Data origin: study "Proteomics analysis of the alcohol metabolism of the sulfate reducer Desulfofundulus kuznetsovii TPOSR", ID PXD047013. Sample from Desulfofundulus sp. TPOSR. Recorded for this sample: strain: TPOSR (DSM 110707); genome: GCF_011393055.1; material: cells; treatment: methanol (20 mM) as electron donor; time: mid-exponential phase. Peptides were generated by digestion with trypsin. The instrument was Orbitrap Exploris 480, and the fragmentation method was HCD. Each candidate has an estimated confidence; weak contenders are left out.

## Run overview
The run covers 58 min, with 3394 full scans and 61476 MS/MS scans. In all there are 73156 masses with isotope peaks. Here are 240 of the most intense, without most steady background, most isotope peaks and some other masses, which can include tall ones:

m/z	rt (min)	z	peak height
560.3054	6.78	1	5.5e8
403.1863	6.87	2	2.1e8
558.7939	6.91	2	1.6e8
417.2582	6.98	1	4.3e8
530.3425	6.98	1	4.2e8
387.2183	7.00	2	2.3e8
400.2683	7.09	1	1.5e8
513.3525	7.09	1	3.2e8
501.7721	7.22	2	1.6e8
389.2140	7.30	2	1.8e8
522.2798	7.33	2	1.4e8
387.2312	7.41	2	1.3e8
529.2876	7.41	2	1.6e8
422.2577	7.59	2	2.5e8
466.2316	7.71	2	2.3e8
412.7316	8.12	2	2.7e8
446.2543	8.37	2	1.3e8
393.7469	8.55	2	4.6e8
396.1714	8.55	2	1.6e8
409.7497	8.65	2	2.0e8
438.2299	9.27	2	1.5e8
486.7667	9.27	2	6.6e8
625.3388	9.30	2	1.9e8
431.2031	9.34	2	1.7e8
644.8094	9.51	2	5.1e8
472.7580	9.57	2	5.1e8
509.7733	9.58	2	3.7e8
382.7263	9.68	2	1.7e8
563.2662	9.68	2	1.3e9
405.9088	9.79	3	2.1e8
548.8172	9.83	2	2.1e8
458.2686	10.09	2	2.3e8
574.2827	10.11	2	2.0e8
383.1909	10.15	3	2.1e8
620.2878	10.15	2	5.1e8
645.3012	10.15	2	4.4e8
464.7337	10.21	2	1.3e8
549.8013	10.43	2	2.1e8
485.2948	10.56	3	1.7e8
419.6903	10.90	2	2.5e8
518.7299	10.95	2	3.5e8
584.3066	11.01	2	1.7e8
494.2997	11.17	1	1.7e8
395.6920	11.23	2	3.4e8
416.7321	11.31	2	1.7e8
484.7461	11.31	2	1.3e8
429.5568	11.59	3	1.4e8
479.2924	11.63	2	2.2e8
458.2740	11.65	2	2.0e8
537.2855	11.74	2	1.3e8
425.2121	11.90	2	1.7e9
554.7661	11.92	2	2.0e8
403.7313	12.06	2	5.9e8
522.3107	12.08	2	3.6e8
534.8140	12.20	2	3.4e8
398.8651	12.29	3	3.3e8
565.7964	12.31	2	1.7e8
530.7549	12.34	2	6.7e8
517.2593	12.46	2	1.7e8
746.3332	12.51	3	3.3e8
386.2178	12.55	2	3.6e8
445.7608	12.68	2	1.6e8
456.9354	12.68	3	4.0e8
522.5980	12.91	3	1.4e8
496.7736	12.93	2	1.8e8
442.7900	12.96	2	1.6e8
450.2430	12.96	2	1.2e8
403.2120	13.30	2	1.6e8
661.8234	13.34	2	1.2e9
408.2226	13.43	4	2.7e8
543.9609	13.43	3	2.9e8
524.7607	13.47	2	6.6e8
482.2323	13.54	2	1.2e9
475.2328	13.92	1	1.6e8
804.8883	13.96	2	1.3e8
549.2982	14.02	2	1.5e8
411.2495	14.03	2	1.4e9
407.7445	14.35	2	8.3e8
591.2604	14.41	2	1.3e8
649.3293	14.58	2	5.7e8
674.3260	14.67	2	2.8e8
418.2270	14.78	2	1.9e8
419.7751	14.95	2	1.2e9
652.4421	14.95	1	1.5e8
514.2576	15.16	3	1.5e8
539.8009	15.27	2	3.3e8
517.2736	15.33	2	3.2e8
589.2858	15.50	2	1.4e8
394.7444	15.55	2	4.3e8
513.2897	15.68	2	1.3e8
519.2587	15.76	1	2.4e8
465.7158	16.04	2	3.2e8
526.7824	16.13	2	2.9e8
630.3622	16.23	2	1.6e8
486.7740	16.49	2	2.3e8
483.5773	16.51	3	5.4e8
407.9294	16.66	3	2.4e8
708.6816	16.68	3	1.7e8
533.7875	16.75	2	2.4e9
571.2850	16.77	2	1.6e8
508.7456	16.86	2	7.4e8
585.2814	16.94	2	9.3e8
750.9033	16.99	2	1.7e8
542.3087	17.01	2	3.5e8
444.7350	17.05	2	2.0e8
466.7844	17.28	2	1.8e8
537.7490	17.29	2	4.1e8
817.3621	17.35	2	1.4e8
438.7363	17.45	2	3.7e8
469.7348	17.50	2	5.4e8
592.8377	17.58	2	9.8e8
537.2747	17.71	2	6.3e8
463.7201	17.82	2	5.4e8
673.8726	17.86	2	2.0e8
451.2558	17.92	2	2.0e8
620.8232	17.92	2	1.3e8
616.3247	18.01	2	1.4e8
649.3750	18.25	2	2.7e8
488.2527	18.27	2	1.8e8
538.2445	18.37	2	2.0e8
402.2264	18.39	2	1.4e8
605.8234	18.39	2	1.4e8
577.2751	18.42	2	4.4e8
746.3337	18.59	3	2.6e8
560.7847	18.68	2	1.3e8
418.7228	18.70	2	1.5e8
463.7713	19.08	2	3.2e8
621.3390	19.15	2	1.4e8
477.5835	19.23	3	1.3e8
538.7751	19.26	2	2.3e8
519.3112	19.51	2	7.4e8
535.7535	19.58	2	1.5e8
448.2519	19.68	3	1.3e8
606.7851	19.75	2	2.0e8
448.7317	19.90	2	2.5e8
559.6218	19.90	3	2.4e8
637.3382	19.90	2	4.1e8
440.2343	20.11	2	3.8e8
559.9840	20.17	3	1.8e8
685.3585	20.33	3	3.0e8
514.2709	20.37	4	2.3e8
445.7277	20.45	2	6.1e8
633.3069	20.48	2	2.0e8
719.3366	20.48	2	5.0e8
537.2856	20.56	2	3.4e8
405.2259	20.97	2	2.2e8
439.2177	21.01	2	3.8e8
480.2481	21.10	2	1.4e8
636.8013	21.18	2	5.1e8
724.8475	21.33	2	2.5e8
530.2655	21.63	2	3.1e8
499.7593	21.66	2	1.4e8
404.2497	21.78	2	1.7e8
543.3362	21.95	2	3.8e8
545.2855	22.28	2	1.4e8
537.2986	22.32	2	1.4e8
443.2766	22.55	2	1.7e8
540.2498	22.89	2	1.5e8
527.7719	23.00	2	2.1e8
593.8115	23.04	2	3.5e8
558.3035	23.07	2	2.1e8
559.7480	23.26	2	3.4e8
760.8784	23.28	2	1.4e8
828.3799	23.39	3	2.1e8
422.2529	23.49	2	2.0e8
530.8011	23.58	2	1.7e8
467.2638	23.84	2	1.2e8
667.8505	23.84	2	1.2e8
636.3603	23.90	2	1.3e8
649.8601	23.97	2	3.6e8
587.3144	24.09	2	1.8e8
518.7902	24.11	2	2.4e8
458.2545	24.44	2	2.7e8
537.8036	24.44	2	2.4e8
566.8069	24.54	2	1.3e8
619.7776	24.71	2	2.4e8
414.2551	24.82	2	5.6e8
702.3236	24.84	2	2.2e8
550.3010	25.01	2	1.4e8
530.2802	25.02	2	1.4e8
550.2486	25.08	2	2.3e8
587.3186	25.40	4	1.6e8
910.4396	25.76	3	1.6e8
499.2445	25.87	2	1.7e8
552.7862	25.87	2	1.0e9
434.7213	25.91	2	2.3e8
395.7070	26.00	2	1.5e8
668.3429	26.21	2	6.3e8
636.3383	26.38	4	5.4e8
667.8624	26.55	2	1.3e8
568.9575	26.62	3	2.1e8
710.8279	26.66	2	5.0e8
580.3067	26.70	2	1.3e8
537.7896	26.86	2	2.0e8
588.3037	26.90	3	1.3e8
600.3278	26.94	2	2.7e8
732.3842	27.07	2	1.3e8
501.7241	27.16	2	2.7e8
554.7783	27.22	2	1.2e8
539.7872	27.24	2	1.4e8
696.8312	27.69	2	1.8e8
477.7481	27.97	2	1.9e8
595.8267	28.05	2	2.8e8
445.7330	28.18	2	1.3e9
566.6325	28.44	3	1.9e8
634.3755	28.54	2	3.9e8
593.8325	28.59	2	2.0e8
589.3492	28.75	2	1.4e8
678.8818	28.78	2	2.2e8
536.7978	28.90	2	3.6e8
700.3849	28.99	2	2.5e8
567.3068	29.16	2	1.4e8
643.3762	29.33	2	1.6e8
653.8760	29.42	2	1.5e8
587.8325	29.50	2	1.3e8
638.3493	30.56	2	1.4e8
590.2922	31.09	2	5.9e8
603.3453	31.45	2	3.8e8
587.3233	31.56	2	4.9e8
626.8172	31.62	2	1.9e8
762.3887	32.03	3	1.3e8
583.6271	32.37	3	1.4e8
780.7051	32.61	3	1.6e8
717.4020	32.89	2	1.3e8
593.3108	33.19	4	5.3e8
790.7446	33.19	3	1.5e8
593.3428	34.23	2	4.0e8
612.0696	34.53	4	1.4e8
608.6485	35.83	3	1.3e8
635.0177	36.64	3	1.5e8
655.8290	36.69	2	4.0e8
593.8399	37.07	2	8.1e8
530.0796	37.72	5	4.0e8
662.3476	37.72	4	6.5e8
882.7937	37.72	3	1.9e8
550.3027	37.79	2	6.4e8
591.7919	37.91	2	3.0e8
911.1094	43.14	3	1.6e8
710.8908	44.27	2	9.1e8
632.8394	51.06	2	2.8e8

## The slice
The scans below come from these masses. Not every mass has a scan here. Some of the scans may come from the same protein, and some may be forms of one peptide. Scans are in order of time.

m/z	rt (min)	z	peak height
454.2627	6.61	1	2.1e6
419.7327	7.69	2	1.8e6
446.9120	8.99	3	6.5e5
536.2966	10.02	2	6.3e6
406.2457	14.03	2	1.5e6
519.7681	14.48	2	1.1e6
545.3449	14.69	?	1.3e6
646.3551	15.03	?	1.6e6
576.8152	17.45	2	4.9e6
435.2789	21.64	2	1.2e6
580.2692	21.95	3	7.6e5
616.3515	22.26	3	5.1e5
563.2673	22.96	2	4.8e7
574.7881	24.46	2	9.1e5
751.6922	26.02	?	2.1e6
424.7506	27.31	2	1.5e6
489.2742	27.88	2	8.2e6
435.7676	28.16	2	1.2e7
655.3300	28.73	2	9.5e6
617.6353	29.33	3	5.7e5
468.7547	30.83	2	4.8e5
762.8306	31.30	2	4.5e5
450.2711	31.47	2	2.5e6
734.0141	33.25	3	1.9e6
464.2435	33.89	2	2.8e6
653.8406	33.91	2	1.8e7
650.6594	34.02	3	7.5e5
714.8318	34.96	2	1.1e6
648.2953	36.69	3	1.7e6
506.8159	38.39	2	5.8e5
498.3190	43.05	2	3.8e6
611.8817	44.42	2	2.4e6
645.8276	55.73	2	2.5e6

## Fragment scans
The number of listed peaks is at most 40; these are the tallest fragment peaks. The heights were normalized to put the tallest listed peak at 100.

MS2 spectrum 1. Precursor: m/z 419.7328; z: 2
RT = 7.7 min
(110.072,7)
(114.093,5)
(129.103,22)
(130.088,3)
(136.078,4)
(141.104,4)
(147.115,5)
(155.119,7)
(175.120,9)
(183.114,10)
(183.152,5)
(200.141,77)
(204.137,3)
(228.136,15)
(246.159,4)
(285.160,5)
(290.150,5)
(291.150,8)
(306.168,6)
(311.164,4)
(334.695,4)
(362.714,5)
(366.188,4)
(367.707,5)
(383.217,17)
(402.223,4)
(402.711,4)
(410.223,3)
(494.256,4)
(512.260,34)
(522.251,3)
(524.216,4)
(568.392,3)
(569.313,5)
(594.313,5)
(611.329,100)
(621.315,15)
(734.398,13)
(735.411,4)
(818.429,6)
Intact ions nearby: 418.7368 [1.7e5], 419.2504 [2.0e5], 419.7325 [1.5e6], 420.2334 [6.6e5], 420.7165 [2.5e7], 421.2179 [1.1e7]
Putative IDs: {"NIVEHAR": 0.99}
Fragment annotation:
* 175.120 = y1
* 246.159 = y2
* 383.217 = y3
* 512.260 = y4
* 611.329 = y5
* 306.168 = y5++
* 362.714 = y6++
* 228.136 = b2
* 366.188 = y3-NH3
* 200.141 = a2
* 110.072 = immonium H

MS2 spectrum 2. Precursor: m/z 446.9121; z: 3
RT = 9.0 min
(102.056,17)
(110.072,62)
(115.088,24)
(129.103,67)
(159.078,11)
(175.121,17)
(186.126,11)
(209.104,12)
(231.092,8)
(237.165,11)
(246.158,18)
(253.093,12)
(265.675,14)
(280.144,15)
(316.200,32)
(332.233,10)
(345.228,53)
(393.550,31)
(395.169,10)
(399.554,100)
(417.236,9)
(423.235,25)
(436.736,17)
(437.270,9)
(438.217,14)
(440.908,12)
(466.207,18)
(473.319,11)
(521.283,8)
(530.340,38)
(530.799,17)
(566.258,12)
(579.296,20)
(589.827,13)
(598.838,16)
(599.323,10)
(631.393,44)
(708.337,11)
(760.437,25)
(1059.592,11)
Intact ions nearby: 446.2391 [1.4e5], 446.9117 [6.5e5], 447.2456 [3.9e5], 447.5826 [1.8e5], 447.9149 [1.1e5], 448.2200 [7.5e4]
Putative IDs: {"AAHDALEASKVAR": 0.99}
Fragment annotation:
* 175.121 = y1
* 246.158 = y2
* 345.228 = y3
* 473.319 = y4
* 237.165 = y4++
* 631.393 = y6
* 316.200 = y6++
* 760.437 = y7
* 437.270 = y8++
* 1059.592 = y10
* 399.554 = y11+++
* 423.235 = y12+++
* 280.144 = b3
* 395.169 = b4
* 466.207 = b5
* 579.296 = b6
* 708.337 = b7
* 589.827 = y11-H2O++
* 115.088 = a2
* 440.908 = prec-H2O+++
* 159.078 = AS internal
* 209.104 = AH internal
* 253.093 = HD internal
* 102.056 = immonium E
* 110.072 = immonium H

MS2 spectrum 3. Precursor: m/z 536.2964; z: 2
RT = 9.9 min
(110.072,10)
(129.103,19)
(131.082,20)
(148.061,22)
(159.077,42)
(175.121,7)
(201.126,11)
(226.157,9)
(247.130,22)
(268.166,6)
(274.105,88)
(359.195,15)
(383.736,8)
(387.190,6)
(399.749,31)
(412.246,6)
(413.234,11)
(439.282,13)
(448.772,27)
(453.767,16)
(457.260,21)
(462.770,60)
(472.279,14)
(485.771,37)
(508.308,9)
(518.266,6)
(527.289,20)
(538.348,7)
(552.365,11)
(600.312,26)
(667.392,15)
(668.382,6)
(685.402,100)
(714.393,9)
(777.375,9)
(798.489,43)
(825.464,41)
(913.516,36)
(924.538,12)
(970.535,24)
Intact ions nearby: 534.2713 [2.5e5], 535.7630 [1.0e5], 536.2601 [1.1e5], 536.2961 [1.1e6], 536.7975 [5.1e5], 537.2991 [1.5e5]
Putative IDs: {"TGDIGRPKVE": 0.99}
Fragment annotation:
* 148.061 = y1
* 247.130 = y2
* 472.279 = y4
* 685.402 = y6
* 798.489 = y7
* 399.749 = y7++
* 913.516 = y8
* 457.260 = y8++
* 970.535 = y9
* 485.771 = y9++
* 159.077 = b2
* 274.105 = b3
* 387.190 = b4
* 600.312 = b6
* 825.464 = b8
* 413.234 = b8++
* 924.538 = b9
* 462.770 = b9++
* 667.392 = y6-H2O
* 668.382 = y6-NH3
* 453.767 = b9-H2O++
* 131.082 = a2
* 359.195 = a4
* 527.289 = prec-H2O++
* 226.157 = PK internal
* 439.282 = GRPK internal

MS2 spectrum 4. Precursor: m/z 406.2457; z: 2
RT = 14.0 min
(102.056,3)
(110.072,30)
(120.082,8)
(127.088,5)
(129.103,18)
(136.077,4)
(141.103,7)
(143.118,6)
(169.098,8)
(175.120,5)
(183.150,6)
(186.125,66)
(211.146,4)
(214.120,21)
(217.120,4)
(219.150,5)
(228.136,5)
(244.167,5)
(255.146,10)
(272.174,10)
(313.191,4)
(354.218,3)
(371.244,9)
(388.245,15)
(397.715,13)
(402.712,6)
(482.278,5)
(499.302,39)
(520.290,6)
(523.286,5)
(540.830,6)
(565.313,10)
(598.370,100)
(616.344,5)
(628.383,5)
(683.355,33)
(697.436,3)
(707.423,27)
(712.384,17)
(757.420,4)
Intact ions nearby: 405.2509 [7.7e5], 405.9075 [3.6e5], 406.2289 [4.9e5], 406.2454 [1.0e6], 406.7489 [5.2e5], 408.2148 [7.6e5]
Putative IDs: {"NVVQVPR": 0.99}
Fragment annotation:
* 175.120 = y1
* 272.174 = y2
* 371.244 = y3
* 499.302 = y4
* 598.370 = y5
* 697.436 = y6
* 214.120 = b2
* 313.191 = b3
* 255.146 = y2-NH3
* 354.218 = y3-NH3
* 482.278 = y4-NH3
* 523.286 = b5-NH3
* 186.125 = a2
* 228.136 = VQ internal

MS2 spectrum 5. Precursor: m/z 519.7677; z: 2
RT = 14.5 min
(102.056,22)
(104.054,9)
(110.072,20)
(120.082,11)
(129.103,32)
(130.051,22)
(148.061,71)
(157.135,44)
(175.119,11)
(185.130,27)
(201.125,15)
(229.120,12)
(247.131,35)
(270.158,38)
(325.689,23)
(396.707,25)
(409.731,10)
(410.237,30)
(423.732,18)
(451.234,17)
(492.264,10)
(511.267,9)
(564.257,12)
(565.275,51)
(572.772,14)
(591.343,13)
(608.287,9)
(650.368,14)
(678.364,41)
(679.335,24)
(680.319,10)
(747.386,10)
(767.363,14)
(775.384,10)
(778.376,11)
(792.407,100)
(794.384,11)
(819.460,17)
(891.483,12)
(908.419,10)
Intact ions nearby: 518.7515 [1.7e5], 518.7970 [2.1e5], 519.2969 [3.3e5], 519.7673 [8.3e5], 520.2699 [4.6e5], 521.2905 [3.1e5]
Putative IDs: {"LAEHNINVE": 0.99}
Fragment annotation:
* 148.061 = y1
* 247.131 = y2
* 185.130 = b2
* 451.234 = b4
* 565.275 = b5
* 678.364 = b6
* 792.407 = b7
* 396.707 = b7++
* 891.483 = b8
* 130.051 = y1-H2O
* 229.120 = y2-H2O
* 908.419 = y8-NH3
* 775.384 = b7-NH3
* 157.135 = a2
* 650.368 = a6
* 102.056 = immonium E
* 110.072 = immonium H

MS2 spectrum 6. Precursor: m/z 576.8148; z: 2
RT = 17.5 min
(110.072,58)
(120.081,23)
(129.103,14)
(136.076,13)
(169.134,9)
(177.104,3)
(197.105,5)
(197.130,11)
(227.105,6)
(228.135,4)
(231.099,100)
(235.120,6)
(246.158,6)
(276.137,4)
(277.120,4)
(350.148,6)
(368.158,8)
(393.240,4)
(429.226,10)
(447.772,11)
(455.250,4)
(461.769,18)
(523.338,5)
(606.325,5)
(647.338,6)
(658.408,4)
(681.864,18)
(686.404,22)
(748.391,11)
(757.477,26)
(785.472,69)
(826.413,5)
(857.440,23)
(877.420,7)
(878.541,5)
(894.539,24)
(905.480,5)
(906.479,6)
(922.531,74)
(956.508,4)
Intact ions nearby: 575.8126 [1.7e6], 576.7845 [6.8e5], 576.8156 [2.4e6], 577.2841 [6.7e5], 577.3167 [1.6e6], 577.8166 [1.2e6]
Putative IDs: {"GRLPVYVHPD": 0.99}
Fragment annotation:
* 231.099 = y2
* 368.158 = y3
* 826.413 = y7
* 523.338 = b5
* 686.404 = b6
* 785.472 = b7
* 393.240 = b7++
* 922.531 = b8
* 461.769 = b8++
* 350.148 = y3-H2O
* 197.105 = b2-NH3
* 658.408 = a6
* 757.477 = a7
* 894.539 = a8
* 169.134 = PV-CO internal
* 197.130 = PV internal
* 235.120 = HP internal
* 110.072 = immonium H
* 136.076 = immonium Y

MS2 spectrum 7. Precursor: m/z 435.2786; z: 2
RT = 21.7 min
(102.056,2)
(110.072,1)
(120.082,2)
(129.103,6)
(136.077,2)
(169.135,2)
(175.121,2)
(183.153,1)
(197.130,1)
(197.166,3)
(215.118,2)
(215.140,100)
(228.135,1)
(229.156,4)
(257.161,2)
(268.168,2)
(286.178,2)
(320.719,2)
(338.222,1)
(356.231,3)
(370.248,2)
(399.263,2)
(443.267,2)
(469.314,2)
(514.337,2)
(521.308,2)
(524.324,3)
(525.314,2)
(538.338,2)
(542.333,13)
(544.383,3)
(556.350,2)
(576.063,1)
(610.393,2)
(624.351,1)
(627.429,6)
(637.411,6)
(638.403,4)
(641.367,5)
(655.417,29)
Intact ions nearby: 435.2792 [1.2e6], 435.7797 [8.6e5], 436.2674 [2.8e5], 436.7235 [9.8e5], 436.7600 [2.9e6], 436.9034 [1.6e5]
Putative IDs: {"KQVSVIPV": 0.98}
Fragment annotation:
* 215.140 = y2
* 257.161 = b2
* 356.231 = b3
* 443.267 = b4
* 542.333 = b5
* 655.417 = b6
* 197.130 = y2-H2O
* 338.222 = b3-H2O
* 524.324 = b5-H2O
* 637.411 = b6-H2O
* 514.337 = a5
* 228.135 = QV internal
* 268.168 = VSV-H2O internal
* 286.178 = VSV internal
* 399.263 = VSVI internal

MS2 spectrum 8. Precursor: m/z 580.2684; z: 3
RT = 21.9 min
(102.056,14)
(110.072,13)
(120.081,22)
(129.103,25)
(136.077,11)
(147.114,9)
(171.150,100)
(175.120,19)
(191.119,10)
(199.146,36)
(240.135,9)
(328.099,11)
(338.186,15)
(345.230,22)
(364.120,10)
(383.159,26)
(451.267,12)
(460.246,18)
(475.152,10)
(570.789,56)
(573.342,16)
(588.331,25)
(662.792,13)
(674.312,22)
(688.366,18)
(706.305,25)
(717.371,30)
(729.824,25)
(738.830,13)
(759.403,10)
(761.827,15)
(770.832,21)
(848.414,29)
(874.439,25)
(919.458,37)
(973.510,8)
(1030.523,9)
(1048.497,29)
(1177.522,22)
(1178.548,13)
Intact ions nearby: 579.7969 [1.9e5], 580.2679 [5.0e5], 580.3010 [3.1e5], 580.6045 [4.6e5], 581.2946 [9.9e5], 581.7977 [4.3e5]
Putative IDs: {"VVESM(+15.99)EEAMEHIYR": 0.99}
Fragment annotation:
* 175.120 = y1
* 338.186 = y2
* 451.267 = y3
* 588.331 = y4
* 717.371 = y5
* 848.414 = y6
* 919.458 = y7
* 1048.497 = y8
* 1177.522 = y9
* 662.792 = y10++
* 706.305 = y11++
* 770.832 = y12++
* 199.146 = b2
* 674.312 = y11-CH4SO++
* 738.830 = y12-CH4SO++
* 761.827 = y12-H2O++
* 171.150 = a2
* 364.120 = ESM(+15.99) internal
* 102.056 = immonium E
* 110.072 = immonium H
* 136.077 = immonium Y

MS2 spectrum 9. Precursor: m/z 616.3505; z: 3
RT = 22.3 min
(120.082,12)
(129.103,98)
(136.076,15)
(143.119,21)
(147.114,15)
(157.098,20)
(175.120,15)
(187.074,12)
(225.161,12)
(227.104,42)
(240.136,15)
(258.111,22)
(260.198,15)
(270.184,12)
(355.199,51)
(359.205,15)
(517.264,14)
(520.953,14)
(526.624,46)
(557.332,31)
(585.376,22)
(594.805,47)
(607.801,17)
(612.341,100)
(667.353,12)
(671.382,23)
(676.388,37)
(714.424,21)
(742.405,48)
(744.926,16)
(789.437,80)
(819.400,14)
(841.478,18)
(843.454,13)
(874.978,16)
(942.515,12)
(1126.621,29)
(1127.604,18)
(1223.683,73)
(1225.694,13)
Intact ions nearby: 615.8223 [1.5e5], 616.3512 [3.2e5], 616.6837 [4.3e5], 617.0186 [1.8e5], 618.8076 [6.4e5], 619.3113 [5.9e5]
Putative IDs: no confident match

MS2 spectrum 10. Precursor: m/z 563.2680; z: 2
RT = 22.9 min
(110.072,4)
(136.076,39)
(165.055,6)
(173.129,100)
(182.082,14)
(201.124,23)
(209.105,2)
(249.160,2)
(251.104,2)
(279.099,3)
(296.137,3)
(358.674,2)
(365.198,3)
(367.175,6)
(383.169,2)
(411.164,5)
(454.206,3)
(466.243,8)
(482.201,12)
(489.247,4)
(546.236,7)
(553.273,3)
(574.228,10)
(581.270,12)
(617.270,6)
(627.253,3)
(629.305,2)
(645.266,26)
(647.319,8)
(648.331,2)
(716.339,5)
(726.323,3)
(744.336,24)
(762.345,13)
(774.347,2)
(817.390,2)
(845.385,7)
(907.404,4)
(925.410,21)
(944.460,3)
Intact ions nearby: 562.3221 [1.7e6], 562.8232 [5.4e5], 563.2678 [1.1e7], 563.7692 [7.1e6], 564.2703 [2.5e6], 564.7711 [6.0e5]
Putative IDs: {"SLYDTGHAVY": 0.99}
Fragment annotation:
* 182.082 = y1
* 489.247 = y4
* 647.319 = y6
* 762.345 = y7
* 925.410 = y8
* 201.124 = b2
* 774.347 = b7
* 845.385 = b8
* 944.460 = b9
* 629.305 = y6-H2O
* 744.336 = y7-H2O
* 907.404 = y8-H2O
* 454.206 = y8-H2O++
* 173.129 = a2
* 817.390 = a8
* 209.105 = HA internal
* 251.104 = YD-CO internal
* 279.099 = YD internal
* 296.137 = TGH internal
* 365.198 = GHAV internal
* 367.175 = TGHA internal
* 411.164 = DTGH internal
* 110.072 = immonium H
* 136.076 = immonium Y

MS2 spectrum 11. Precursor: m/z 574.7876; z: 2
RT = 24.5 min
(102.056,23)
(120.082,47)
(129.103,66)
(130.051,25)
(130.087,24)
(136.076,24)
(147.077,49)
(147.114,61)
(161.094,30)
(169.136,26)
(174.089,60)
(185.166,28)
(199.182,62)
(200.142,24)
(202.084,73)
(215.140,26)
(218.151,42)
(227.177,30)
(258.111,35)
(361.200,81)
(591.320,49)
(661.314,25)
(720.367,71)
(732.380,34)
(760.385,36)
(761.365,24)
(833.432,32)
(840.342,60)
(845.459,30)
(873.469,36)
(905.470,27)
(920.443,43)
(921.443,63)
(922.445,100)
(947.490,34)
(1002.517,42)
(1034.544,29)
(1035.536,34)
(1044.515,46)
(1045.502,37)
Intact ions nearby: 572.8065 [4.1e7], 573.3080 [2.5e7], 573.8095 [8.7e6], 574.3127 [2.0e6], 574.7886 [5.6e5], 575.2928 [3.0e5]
Putative IDs: {"NSNLEEMIAK": 0.99}
Fragment annotation:
* 147.114 = y1
* 218.151 = y2
* 591.320 = y5
* 720.367 = y6
* 947.490 = y8
* 202.084 = b2
* 129.103 = y1-H2O
* 130.087 = y1-NH3
* 200.142 = y2-H2O
* 174.089 = a2
* 102.056 = immonium E

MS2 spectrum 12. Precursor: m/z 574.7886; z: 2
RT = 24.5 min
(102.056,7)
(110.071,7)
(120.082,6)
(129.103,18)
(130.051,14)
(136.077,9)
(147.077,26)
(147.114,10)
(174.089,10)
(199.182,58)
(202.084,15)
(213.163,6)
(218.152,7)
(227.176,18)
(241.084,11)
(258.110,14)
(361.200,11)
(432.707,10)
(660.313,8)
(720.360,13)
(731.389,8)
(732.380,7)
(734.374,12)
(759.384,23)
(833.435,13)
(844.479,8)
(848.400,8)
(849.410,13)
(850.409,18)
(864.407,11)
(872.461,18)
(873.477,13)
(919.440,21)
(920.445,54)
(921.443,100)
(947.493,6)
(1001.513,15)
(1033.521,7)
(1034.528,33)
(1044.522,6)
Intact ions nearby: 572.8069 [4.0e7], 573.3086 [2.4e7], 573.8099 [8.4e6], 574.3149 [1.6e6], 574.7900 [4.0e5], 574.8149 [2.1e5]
The same precursor as scan 11 and at about the same time. Recurring here: scan 11's b2, y1, y2, y6 and y8.
Putative IDs: {"NSNLEEMIAK": 0.99}
Fragment annotation:
* 147.114 = y1
* 218.152 = y2
* 720.360 = y6
* 833.435 = y7
* 947.493 = y8
* 1034.528 = y9
* 202.084 = b2
* 129.103 = y1-H2O
* 174.089 = a2
* 102.056 = immonium E

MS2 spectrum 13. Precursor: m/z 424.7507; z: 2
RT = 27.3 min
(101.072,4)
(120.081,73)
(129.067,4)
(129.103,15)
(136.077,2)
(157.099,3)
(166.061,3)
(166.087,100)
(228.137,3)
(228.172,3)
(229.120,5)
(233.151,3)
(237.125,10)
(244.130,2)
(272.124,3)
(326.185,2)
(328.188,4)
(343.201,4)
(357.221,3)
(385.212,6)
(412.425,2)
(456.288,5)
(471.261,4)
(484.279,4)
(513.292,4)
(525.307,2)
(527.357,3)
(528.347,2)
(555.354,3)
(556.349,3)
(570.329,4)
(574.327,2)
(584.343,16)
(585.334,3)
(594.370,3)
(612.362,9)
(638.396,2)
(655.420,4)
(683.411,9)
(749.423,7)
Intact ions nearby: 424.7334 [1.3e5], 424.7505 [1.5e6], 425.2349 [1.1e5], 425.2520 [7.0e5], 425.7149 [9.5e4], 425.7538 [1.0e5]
Putative IDs: {"VKDLVGAF": 0.99}
Fragment annotation:
* 166.087 = y1
* 237.125 = y2
* 749.423 = y7
* 228.172 = b2
* 343.201 = b3
* 456.288 = b4
* 555.354 = b5
* 683.411 = b7
* 594.370 = b6-H2O
* 527.357 = a5
* 655.420 = a7
* 101.072 = GA-CO internal
* 129.067 = GA internal
* 129.103 = VG-CO internal
* 157.099 = VG internal
* 228.137 = VGA internal
* 229.120 = DL internal
* 244.130 = KD internal
* 328.188 = DLV internal
* 385.212 = DLVG internal
* 120.081 = immonium F

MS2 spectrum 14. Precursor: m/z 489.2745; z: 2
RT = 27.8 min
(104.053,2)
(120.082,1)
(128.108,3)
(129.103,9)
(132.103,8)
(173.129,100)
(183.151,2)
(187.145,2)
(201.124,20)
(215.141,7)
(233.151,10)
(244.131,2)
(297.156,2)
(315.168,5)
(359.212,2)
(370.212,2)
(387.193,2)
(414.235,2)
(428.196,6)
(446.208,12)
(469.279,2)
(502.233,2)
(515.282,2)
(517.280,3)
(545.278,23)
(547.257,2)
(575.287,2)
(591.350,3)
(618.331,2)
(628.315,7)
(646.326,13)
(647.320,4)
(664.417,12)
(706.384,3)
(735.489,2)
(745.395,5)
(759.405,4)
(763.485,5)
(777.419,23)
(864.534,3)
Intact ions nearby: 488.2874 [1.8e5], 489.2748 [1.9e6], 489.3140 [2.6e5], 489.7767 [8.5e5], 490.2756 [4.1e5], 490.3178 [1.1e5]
Putative IDs: {"SIADKMVTL": 0.99}
Fragment annotation:
* 132.103 = y1
* 233.151 = y2
* 591.350 = y5
* 706.384 = y6
* 777.419 = y7
* 201.124 = b2
* 387.193 = b4
* 515.282 = b5
* 646.326 = b6
* 745.395 = b7
* 215.141 = y2-H2O
* 759.405 = y7-H2O
* 628.315 = b6-H2O
* 173.129 = a2
* 618.331 = a6
* 244.131 = DK internal
* 315.168 = ADK internal
* 359.212 = KMV internal
* 446.208 = ADKM internal
* 104.053 = immonium M

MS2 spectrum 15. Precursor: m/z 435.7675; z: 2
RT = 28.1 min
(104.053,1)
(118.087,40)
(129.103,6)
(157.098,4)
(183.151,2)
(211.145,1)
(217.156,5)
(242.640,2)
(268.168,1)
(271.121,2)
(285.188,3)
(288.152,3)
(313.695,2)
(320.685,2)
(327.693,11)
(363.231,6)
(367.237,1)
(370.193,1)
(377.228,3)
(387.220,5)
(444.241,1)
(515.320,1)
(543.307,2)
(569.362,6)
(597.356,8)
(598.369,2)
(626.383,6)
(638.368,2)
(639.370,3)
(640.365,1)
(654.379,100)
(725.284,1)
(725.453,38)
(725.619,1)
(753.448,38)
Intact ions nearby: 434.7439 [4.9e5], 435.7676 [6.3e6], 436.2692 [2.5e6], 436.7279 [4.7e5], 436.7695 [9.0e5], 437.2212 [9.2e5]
Putative IDs: {"MRVPLGVV": 0.99}
Fragment annotation:
* 118.087 = y1
* 217.156 = y2
* 288.152 = b2
* 387.220 = b3
* 242.640 = b4++
* 597.356 = b5
* 654.379 = b6
* 327.693 = b6++
* 753.448 = b7
* 377.228 = b7++
* 271.121 = b2-NH3
* 370.193 = b3-NH3
* 569.362 = a5
* 626.383 = a6
* 725.453 = a7
* 129.103 = GV-CO internal
* 157.098 = GV internal
* 183.151 = PL-CO internal
* 211.145 = PL internal
* 268.168 = PLG internal
* 367.237 = VPLG internal
* 104.053 = immonium M

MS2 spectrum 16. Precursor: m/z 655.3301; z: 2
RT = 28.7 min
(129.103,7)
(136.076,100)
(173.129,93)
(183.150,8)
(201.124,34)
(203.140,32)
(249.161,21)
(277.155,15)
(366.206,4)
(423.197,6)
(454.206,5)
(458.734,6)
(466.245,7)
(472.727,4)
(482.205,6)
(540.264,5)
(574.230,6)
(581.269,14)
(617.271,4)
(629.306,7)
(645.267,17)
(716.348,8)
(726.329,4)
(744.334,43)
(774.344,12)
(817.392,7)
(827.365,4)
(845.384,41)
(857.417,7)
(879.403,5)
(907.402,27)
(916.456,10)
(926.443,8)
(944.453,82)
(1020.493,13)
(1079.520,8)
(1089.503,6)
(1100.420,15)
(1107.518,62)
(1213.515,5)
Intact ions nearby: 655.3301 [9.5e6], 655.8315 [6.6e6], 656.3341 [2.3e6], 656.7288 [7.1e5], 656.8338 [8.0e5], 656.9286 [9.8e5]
Compared with scan 10, the neutral mass is about 184.12 Da heavier. Shared peaks include scan 10's b2, b7, b8 and b9. Moved by the same mass: scan 10's y1 to 366.206 (y3 here).
Putative IDs: {"SLYDTGHAVYLA": 0.75}
Fragment annotation:
* 203.140 = y2
* 366.206 = y3
* 201.124 = b2
* 774.344 = b7
* 845.384 = b8
* 423.197 = b8++
* 944.453 = b9
* 472.727 = b9++
* 1107.518 = b10
* 827.365 = b8-H2O
* 926.443 = b9-H2O
* 1089.503 = b10-H2O
* 173.129 = a2
* 817.392 = a8
* 916.456 = a9
* 1079.520 = a10
* 249.161 = LY-CO internal
* 277.155 = LY internal
* 136.076 = immonium Y

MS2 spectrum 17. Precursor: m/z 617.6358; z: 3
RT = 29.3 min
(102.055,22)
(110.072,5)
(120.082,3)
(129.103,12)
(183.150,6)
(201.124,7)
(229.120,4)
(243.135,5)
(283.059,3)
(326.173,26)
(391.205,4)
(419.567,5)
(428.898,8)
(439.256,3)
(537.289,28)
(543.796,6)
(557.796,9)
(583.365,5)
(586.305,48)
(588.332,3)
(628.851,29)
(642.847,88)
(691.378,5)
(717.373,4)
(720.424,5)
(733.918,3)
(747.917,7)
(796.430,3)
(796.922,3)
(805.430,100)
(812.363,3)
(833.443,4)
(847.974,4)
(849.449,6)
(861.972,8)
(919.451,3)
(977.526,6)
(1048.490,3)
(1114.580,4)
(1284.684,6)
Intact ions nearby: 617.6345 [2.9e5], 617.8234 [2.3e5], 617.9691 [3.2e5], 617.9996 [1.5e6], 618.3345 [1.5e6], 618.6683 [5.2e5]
Compared with scan 8, this peptide measures about 112.10 Da heavier. The peaks in common include scan 8's y4, y5, y7 and y8.
Putative IDs: {"KVVESMEEAMEHIYR": 0.85}
Fragment annotation:
* 588.332 = y4
* 717.373 = y5
* 919.451 = y7
* 1048.490 = y8
* 812.363 = y13++
* 439.256 = b4-NH3
* 102.055 = immonium E
* 110.072 = immonium H

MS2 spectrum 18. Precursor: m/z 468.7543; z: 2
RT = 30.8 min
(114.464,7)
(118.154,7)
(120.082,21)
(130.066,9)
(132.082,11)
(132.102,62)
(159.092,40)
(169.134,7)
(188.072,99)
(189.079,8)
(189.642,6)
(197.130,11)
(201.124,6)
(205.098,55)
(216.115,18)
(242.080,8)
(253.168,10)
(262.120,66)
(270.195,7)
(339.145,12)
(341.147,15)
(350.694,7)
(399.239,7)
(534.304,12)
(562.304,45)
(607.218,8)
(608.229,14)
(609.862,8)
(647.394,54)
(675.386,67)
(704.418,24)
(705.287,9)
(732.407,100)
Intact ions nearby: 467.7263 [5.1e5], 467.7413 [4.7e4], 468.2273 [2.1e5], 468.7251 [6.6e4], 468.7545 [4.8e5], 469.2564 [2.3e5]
Putative IDs: {"IREYLGW": 0.98}
Fragment annotation:
* 205.098 = y1
* 262.120 = y2
* 270.195 = b2
* 399.239 = b3
* 562.304 = b4
* 675.386 = b5
* 732.407 = b6
* 253.168 = b2-NH3
* 534.304 = a4
* 647.394 = a5
* 159.092 = immonium W

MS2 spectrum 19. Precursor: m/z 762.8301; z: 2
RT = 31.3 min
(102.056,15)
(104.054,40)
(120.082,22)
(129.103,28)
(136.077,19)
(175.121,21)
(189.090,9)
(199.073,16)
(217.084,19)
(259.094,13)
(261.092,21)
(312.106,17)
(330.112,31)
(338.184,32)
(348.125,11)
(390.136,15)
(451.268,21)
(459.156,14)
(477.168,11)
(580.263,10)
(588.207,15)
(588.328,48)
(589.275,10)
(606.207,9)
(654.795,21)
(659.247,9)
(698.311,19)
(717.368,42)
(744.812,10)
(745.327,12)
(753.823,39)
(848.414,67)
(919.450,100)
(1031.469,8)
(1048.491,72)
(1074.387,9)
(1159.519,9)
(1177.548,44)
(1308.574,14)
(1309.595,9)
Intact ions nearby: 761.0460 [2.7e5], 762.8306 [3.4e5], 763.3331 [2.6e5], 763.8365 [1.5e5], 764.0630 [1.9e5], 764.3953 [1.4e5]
Relative to scan 17, this peptide measures about 326.24 Da lighter. The peaks in common include that scan's y4, y5, y7 and y8.
Putative IDs: {"ESMEEAMEHIYR": 0.99}
Fragment annotation:
* 175.121 = y1
* 338.184 = y2
* 451.268 = y3
* 588.328 = y4
* 717.368 = y5
* 848.414 = y6
* 919.450 = y7
* 1048.491 = y8
* 1177.548 = y9
* 589.275 = y9++
* 1308.574 = y10
* 654.795 = y10++
* 698.311 = y11++
* 217.084 = b2
* 348.125 = b3
* 477.168 = b4
* 606.207 = b5
* 1074.387 = b9
* 1031.469 = y8-NH3
* 1159.519 = y9-H2O
* 580.263 = y9-H2O++
* 199.073 = b2-H2O
* 330.112 = b3-H2O
* 459.156 = b4-H2O
* 588.207 = b5-H2O
* 659.247 = b6-H2O
* 102.056 = a1
* 189.090 = a2
* 753.823 = prec-H2O++
* 259.094 = EE internal
* 261.092 = ME internal
* 390.136 = MEE internal
* 104.054 = immonium M
* 136.077 = immonium Y

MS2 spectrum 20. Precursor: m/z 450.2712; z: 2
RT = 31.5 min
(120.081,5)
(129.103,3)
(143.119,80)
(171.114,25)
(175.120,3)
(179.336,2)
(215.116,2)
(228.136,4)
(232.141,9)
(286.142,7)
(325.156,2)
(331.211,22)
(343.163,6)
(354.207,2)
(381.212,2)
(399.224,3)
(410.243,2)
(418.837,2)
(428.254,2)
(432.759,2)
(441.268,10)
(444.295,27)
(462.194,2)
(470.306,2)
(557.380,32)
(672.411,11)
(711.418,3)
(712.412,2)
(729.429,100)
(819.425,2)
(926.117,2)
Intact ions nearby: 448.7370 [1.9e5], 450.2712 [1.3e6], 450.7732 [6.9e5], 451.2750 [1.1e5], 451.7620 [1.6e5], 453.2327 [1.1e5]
Putative IDs: {"GLGDLLVGR": 0.99}
Fragment annotation:
* 175.120 = y1
* 232.141 = y2
* 331.211 = y3
* 444.295 = y4
* 557.380 = y5
* 672.411 = y6
* 729.429 = y7
* 171.114 = b2
* 228.136 = b3
* 343.163 = b4
* 215.116 = y2-NH3
* 711.418 = y7-H2O
* 325.156 = b4-H2O
* 143.119 = a2
* 441.268 = prec-H2O++
* 286.142 = LGD internal
* 399.224 = LGDL internal

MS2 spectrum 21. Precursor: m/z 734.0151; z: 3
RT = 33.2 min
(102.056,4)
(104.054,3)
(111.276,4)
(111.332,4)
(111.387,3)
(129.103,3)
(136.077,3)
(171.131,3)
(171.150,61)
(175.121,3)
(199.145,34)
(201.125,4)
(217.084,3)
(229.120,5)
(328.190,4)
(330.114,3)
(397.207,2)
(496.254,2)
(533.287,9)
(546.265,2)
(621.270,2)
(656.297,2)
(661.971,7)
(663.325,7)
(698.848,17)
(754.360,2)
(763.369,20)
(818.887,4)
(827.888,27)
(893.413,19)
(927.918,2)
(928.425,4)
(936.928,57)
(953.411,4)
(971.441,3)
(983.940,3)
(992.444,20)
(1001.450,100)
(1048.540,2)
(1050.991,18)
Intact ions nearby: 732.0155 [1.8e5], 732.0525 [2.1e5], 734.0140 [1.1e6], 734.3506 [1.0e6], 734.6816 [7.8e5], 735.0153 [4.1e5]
Relative to scan 8, the neutral mass is about 461.24 Da heavier. Shared peaks include that scan's b2 and y1. Moved by the same mass, divided by the ion's charge: that scan's y10++ to 893.413 (y14++ here), y11++ to 936.928 (y15++ here), y12++ to 1001.450 (y16++ here).
Putative IDs: {"VVESMEEAMEHIYRYGTR": 0.99}
Fragment annotation:
* 175.121 = y1
* 496.254 = y4
* 533.287 = y8++
* 663.325 = y10++
* 698.848 = y11++
* 763.369 = y12++
* 827.888 = y13++
* 893.413 = y14++
* 936.928 = y15++
* 1001.450 = y16++
* 1050.991 = y17++
* 199.145 = b2
* 328.190 = b3
* 546.265 = b5
* 1048.540 = y8-NH3
* 754.360 = y12-H2O++
* 818.887 = y13-H2O++
* 927.918 = y15-H2O++
* 928.425 = y15-NH3++
* 992.444 = y16-H2O++
* 397.207 = b4-H2O
* 171.150 = a2
* 201.125 = VE-CO internal
* 217.084 = ES internal
* 229.120 = VE internal
* 102.056 = immonium E
* 104.054 = immonium M
* 136.077 = immonium Y

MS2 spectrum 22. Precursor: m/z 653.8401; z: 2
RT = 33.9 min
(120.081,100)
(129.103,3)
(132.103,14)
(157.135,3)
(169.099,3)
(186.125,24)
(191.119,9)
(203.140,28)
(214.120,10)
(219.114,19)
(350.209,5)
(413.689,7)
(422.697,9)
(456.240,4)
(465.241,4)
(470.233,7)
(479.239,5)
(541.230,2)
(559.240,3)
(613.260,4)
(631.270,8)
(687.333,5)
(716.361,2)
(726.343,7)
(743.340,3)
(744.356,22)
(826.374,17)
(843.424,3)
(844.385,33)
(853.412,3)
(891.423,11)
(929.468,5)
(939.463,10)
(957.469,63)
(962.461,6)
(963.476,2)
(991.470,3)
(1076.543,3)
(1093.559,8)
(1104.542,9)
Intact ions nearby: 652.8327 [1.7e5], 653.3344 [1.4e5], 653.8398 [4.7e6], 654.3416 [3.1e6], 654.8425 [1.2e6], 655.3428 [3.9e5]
Putative IDs: {"NVGKGGDDTLFAL": 0.99}
Fragment annotation:
* 132.103 = y1
* 203.140 = y2
* 350.209 = y3
* 1093.559 = y11
* 214.120 = b2
* 743.340 = b8
* 844.385 = b9
* 422.697 = b9++
* 957.469 = b10
* 479.239 = b10++
* 1104.542 = b11
* 826.374 = b9-H2O
* 413.689 = b9-H2O++
* 939.463 = b10-H2O
* 470.233 = b10-H2O++
* 186.125 = a2
* 1076.543 = a11
* 191.119 = FA-CO internal
* 219.114 = FA internal
* 120.081 = immonium F

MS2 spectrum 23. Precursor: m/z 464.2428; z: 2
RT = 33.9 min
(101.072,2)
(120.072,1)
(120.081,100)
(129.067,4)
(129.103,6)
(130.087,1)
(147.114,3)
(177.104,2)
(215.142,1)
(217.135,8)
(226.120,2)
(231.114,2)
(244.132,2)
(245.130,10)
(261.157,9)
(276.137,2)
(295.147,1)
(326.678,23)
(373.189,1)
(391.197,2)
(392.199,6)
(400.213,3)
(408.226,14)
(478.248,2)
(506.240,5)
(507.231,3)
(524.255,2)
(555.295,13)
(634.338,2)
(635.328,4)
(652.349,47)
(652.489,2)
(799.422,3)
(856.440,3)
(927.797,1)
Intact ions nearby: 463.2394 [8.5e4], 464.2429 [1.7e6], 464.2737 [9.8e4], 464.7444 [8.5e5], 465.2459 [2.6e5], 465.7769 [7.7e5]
Putative IDs: {"AGFPFFNK": 0.99}
Fragment annotation:
* 147.114 = y1
* 261.157 = y2
* 408.226 = y3
* 555.295 = y4
* 652.349 = y5
* 326.678 = y5++
* 799.422 = y6
* 400.213 = y6++
* 856.440 = y7
* 129.067 = b2
* 276.137 = b3
* 373.189 = b4
* 129.103 = y1-H2O
* 130.087 = y1-NH3
* 244.132 = y2-NH3
* 391.197 = y3-NH3
* 635.328 = y5-NH3
* 101.072 = a2
* 217.135 = FP-CO internal
* 245.130 = FP internal
* 295.147 = FF internal
* 392.199 = FPF internal
* 506.240 = PFFN internal
* 120.081 = immonium F

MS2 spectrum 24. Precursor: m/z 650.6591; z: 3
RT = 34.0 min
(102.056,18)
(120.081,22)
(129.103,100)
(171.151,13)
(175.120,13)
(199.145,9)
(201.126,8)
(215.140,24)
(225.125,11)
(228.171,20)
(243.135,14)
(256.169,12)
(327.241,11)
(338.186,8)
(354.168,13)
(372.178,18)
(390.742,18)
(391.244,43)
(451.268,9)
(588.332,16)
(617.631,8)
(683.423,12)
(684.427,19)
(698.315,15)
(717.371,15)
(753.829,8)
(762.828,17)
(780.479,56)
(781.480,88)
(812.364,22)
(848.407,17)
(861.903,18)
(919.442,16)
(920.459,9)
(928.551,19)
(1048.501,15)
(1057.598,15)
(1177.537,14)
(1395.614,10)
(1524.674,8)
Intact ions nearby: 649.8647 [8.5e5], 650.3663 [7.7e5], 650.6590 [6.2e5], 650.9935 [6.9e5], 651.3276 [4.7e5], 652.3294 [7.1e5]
Relative to scan 17, this peptide measures about 99.07 Da heavier. The peaks in common include scan 17's y4, y5, y7, y8 and y13++.
Putative IDs: {"VKVVESMEEAMEHIYR": 0.99}
Fragment annotation:
* 175.120 = y1
* 338.186 = y2
* 451.268 = y3
* 588.332 = y4
* 717.371 = y5
* 848.407 = y6
* 919.442 = y7
* 1048.501 = y8
* 1177.537 = y9
* 1395.614 = y11
* 698.315 = y11++
* 1524.674 = y12
* 762.828 = y12++
* 812.364 = y13++
* 861.903 = y14++
* 617.631 = y15+++
* 228.171 = b2
* 327.241 = b3
* 753.829 = y12-H2O++
* 102.056 = immonium E

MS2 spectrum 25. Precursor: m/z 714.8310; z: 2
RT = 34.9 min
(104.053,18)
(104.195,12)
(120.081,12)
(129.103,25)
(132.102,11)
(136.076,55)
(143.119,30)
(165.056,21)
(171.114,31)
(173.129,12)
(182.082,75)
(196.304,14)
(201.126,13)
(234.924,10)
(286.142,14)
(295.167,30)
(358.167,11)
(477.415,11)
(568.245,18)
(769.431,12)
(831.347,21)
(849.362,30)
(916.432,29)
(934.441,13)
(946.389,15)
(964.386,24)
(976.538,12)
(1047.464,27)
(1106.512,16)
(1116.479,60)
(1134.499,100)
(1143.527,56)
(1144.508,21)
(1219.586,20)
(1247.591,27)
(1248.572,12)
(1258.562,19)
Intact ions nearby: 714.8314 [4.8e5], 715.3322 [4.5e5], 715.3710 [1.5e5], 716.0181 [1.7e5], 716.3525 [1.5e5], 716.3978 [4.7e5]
Putative IDs: {"VADPFRDDMSLY": 0.99}
Fragment annotation:
* 182.082 = y1
* 295.167 = y2
* 1143.527 = y9
* 1258.562 = y10
* 171.114 = b2
* 286.142 = b3
* 916.432 = b8
* 1047.464 = b9
* 1134.499 = b10
* 1247.591 = b11
* 1116.479 = b10-H2O
* 143.119 = a2
* 1219.586 = a11
* 173.129 = SL-CO internal
* 201.126 = SL internal
* 104.053 = immonium M
* 120.081 = immonium F
* 136.076 = immonium Y

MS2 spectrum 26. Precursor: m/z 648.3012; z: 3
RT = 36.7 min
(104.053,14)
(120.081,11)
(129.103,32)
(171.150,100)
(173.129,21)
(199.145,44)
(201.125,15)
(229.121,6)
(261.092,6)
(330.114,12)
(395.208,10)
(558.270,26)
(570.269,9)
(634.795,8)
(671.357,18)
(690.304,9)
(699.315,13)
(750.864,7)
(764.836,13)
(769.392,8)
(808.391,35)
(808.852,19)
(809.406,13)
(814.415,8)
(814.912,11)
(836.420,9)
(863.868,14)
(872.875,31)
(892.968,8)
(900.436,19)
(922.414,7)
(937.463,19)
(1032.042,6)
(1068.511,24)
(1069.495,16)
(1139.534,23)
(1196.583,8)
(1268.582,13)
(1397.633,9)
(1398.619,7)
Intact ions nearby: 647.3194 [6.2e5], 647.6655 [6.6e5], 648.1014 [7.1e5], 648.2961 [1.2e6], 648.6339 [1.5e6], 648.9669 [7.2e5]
Relative to scan 21, the neutral mass is about 257.14 Da lighter. Recurring here: that scan's b2. Moved by the same mass, divided by the ion's charge: that scan's y11++ to 570.269 (y9++ here), y12++ to 634.795 (y10++ here), y13++ to 699.315 (y11++ here), y14++ to 764.836 (y12++ here), y16++ to 872.875 (y14++ here).
Putative IDs: {"VVESMEEAMEHIYRYG": 0.99}
Fragment annotation:
* 395.208 = y3
* 558.270 = y4
* 671.357 = y5
* 937.463 = y7
* 1068.511 = y8
* 1139.534 = y9
* 570.269 = y9++
* 1268.582 = y10
* 634.795 = y10++
* 1397.633 = y11
* 699.315 = y11++
* 764.836 = y12++
* 872.875 = y14++
* 922.414 = y15++
* 199.145 = b2
* 690.304 = y11-H2O++
* 863.868 = y14-H2O++
* 171.150 = a2
* 201.125 = VE-CO internal
* 229.121 = VE internal
* 261.092 = ME internal
* 104.053 = immonium M

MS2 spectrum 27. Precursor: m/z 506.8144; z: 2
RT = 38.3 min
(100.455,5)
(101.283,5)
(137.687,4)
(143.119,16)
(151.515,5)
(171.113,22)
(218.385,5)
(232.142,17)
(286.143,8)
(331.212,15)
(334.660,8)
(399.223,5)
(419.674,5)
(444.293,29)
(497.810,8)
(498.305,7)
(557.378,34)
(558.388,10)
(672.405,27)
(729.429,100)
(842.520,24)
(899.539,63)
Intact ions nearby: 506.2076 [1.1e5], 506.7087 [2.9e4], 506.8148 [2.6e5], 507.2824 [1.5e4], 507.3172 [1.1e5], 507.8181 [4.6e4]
Against scan 20, the neutral mass is about 113.09 Da heavier. Recurring here: scan 20's y2, y3, y4, y5, y6 and y7.
Putative IDs: {"LGLGDLLVGR": 0.99}
Fragment annotation:
* 232.142 = y2
* 331.212 = y3
* 444.293 = y4
* 557.378 = y5
* 672.405 = y6
* 729.429 = y7
* 842.520 = y8
* 899.539 = y9
* 171.113 = b2
* 143.119 = a2
* 497.810 = prec-H2O++
* 498.305 = prec-NH3++
* 286.143 = LGD internal
* 399.223 = LGDL internal

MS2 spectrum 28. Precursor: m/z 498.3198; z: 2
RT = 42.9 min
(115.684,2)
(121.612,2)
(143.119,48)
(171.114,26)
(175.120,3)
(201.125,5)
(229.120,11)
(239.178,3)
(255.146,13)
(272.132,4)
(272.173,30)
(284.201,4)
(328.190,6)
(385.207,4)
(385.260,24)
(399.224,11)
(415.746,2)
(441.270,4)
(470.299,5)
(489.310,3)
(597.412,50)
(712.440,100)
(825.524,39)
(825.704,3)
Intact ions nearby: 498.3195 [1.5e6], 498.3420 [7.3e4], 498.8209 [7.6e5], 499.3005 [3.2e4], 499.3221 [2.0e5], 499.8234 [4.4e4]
Putative IDs: {"GLLDVLIPR": 0.99}
Fragment annotation:
* 175.120 = y1
* 272.173 = y2
* 385.260 = y3
* 597.412 = y5
* 712.440 = y6
* 825.524 = y7
* 171.114 = b2
* 284.201 = b3
* 399.224 = b4
* 255.146 = y2-NH3
* 143.119 = a2
* 489.310 = prec-H2O++
* 201.125 = LD-CO internal
* 229.120 = LD internal
* 328.190 = LDV internal
* 441.270 = LLDV internal

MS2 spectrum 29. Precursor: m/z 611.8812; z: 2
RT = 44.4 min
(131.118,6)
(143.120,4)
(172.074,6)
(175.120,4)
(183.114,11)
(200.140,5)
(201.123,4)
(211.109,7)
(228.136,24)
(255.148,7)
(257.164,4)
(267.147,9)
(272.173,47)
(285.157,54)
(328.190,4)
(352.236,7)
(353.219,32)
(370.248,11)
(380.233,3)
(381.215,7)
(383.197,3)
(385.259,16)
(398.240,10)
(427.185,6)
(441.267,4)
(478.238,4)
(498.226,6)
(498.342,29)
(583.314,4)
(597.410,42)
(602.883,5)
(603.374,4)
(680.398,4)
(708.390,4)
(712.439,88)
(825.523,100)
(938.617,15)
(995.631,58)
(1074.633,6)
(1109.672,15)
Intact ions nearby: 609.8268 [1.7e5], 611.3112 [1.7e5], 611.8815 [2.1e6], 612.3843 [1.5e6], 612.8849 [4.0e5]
Against scan 28, the neutral mass is about 227.12 Da heavier. Shared peaks include scan 28's y1, y2, y3, y5, y6 and y7. Moved by the same mass: that scan's b2 to 398.240 (b4 here).
Putative IDs: {"LNGLLDVLIPR": 0.99}
Fragment annotation:
* 175.120 = y1
* 272.173 = y2
* 385.259 = y3
* 498.342 = y4
* 597.410 = y5
* 712.439 = y6
* 825.523 = y7
* 995.631 = y9
* 1109.672 = y10
* 228.136 = b2
* 285.157 = b3
* 398.240 = b4
* 255.148 = y2-NH3
* 211.109 = b2-NH3
* 267.147 = b3-H2O
* 380.233 = b4-H2O
* 381.215 = b4-NH3
* 708.390 = b7-NH3
* 200.140 = a2
* 257.164 = a3
* 370.248 = a4
* 602.883 = prec-H2O++
* 603.374 = prec-NH3++
* 172.074 = NG internal
* 328.190 = LDV internal

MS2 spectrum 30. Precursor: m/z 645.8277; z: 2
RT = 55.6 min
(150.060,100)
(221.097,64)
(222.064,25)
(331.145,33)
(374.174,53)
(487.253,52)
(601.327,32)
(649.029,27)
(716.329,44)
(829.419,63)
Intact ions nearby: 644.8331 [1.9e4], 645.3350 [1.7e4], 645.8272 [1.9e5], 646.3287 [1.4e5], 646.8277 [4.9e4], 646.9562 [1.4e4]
Putative IDs: {"EVNPFEIIQAM": 0.90}
Fragment annotation:
* 150.060 = y1
* 221.097 = y2
* 716.329 = b6
* 829.419 = b7
* 331.145 = y3-H2O
* 374.174 = PFE internal
* 487.253 = PFEI internal

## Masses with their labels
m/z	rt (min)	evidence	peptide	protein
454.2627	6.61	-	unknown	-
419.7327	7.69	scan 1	NIVEHAR	7,8-dihydropterin-6-yl-methyl-4-(Beta-D-ribofuranosyl)aminobenzene 5'-phosphate synthase (A0A1M6JQZ3)
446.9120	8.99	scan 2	AAHDALEASKVAR	DNA-binding transcriptional regulator, LysR family (A0A1M6EMM2)
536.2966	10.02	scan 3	TGDIGRPKVE	Adenylyltransferase and sulfurtransferase (A0A1M6EAI1)
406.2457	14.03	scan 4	NVVQVPR	DUF499 domain-containing protein (A0A6N7ISI3)
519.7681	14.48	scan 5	LAEHNINVE	DNA-binding transcriptional regulator, LysR family (A0A1M6EMM2)
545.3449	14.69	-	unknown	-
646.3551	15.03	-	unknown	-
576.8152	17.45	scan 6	GRLPVYVHPD	7,8-dihydropterin-6-yl-methyl-4-(Beta-D-ribofuranosyl)aminobenzene 5'-phosphate synthase (A0A1M6JQZ3)
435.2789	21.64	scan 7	KQVSVIPV	rpmA
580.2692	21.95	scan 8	VVESM(+15.99)EEAMEHIYR	proA
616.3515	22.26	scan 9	unknown	-
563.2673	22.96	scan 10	SLYDTGHAVY	CoB--CoM heterodisulfide reductase subunit C (A0A1M6DMA6)
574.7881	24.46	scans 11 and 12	NSNLEEMIAK	Transcriptional regulator containing PAS, AAA-type ATPase, and DNA-binding Fis domains (A0A1M6AD35)
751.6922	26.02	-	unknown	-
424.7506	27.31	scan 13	VKDLVGAF	DUF499 domain-containing protein (A0A6N7ISI3)
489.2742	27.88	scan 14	SIADKMVTL	rplQ
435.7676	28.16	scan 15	MRVPLGVV	proA
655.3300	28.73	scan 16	SLYDTGHAVYLA (uncertain)	CoB--CoM heterodisulfide reductase subunit C (A0A1M6DMA6), if the peptide is right
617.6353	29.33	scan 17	KVVESMEEAMEHIYR	proA
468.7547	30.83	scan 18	IREYLGW	DUF499 domain-containing protein (A0A6N7ISI3)
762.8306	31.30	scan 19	ESMEEAMEHIYR	proA
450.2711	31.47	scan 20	GLGDLLVGR	Adenylyltransferase and sulfurtransferase (A0A1M6EAI1)
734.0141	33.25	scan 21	VVESMEEAMEHIYRYGTR	proA
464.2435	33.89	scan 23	AGFPFFNK	CoB--CoM heterodisulfide reductase subunit C (A0A1M6DMA6)
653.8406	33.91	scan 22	NVGKGGDDTLFAL	rpmA
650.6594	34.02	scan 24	VKVVESMEEAMEHIYR	proA
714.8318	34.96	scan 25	VADPFRDDMSLY	7,8-dihydropterin-6-yl-methyl-4-(Beta-D-ribofuranosyl)aminobenzene 5'-phosphate synthase (A0A1M6JQZ3)
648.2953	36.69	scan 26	VVESMEEAMEHIYRYG	proA
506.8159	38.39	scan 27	LGLGDLLVGR	Adenylyltransferase and sulfurtransferase (A0A1M6EAI1)
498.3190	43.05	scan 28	GLLDVLIPR	proA
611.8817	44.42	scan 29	LNGLLDVLIPR	proA
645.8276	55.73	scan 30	EVNPFEIIQAM	CoB--CoM heterodisulfide reductase subunit C (A0A1M6DMA6)

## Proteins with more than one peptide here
- Scans 1, 6 and 25: 3 peptides of 7,8-dihydropterin-6-yl-methyl-4-(Beta-D-ribofuranosyl)aminobenzene 5'-phosphate synthase (SAMN02745219_02672, A0A1M6JQZ3, Desulfofundulus thermosubterraneus). These scans cover residues 83-92, 164-175 and 195-201 of its 282 residues.
- Scans 2 and 5: 2 peptides of DNA-binding transcriptional regulator, LysR family (SAMN02745219_01245, A0A1M6EMM2, Desulfofundulus thermosubterraneus). These scans cover residues 207-215 and 246-258 of its 305 residues.
- Scans 3, 20 and 27: 3 peptides of Adenylyltransferase and sulfurtransferase (SAMN02745219_01161, A0A1M6EAI1, Desulfofundulus thermosubterraneus). These scans cover residues 79-88 and 213-222 of its 248 residues.
- Scans 4, 13 and 18: 3 peptides of DUF499 domain-containing protein (GFC01_12375, A0A6N7ISI3, Desulfofundulus thermobenzoicus). These scans cover residues 652-658, 761-768 and 871-877 of its 1104 residues.
- Scans 7 and 22: 2 peptides of Large ribosomal subunit protein bL27 (rpmA, A0A6N7IR96, Desulfofundulus thermobenzoicus). These scans cover residues 50-62 and 77-84 of its 88 residues.
- Scans 8, 15, 17, 19, 21, 24, 26, 28 and 29: 9 peptides of Gamma-glutamyl phosphate reductase (proA, A0A1M6FHS5, Desulfofundulus thermosubterraneus). These scans cover residues 115-122, 197-207 and 323-342 of its 420 residues.
- Scans 10, 23 and 30: 3 peptides of CoB--CoM heterodisulfide reductase subunit C (SAMN02745219_00974, A0A1M6DMA6, Desulfofundulus thermosubterraneus). These scans cover residues 50-57, 93-103 and 123-132 of its 184 residues. Scan 16 may belong here too.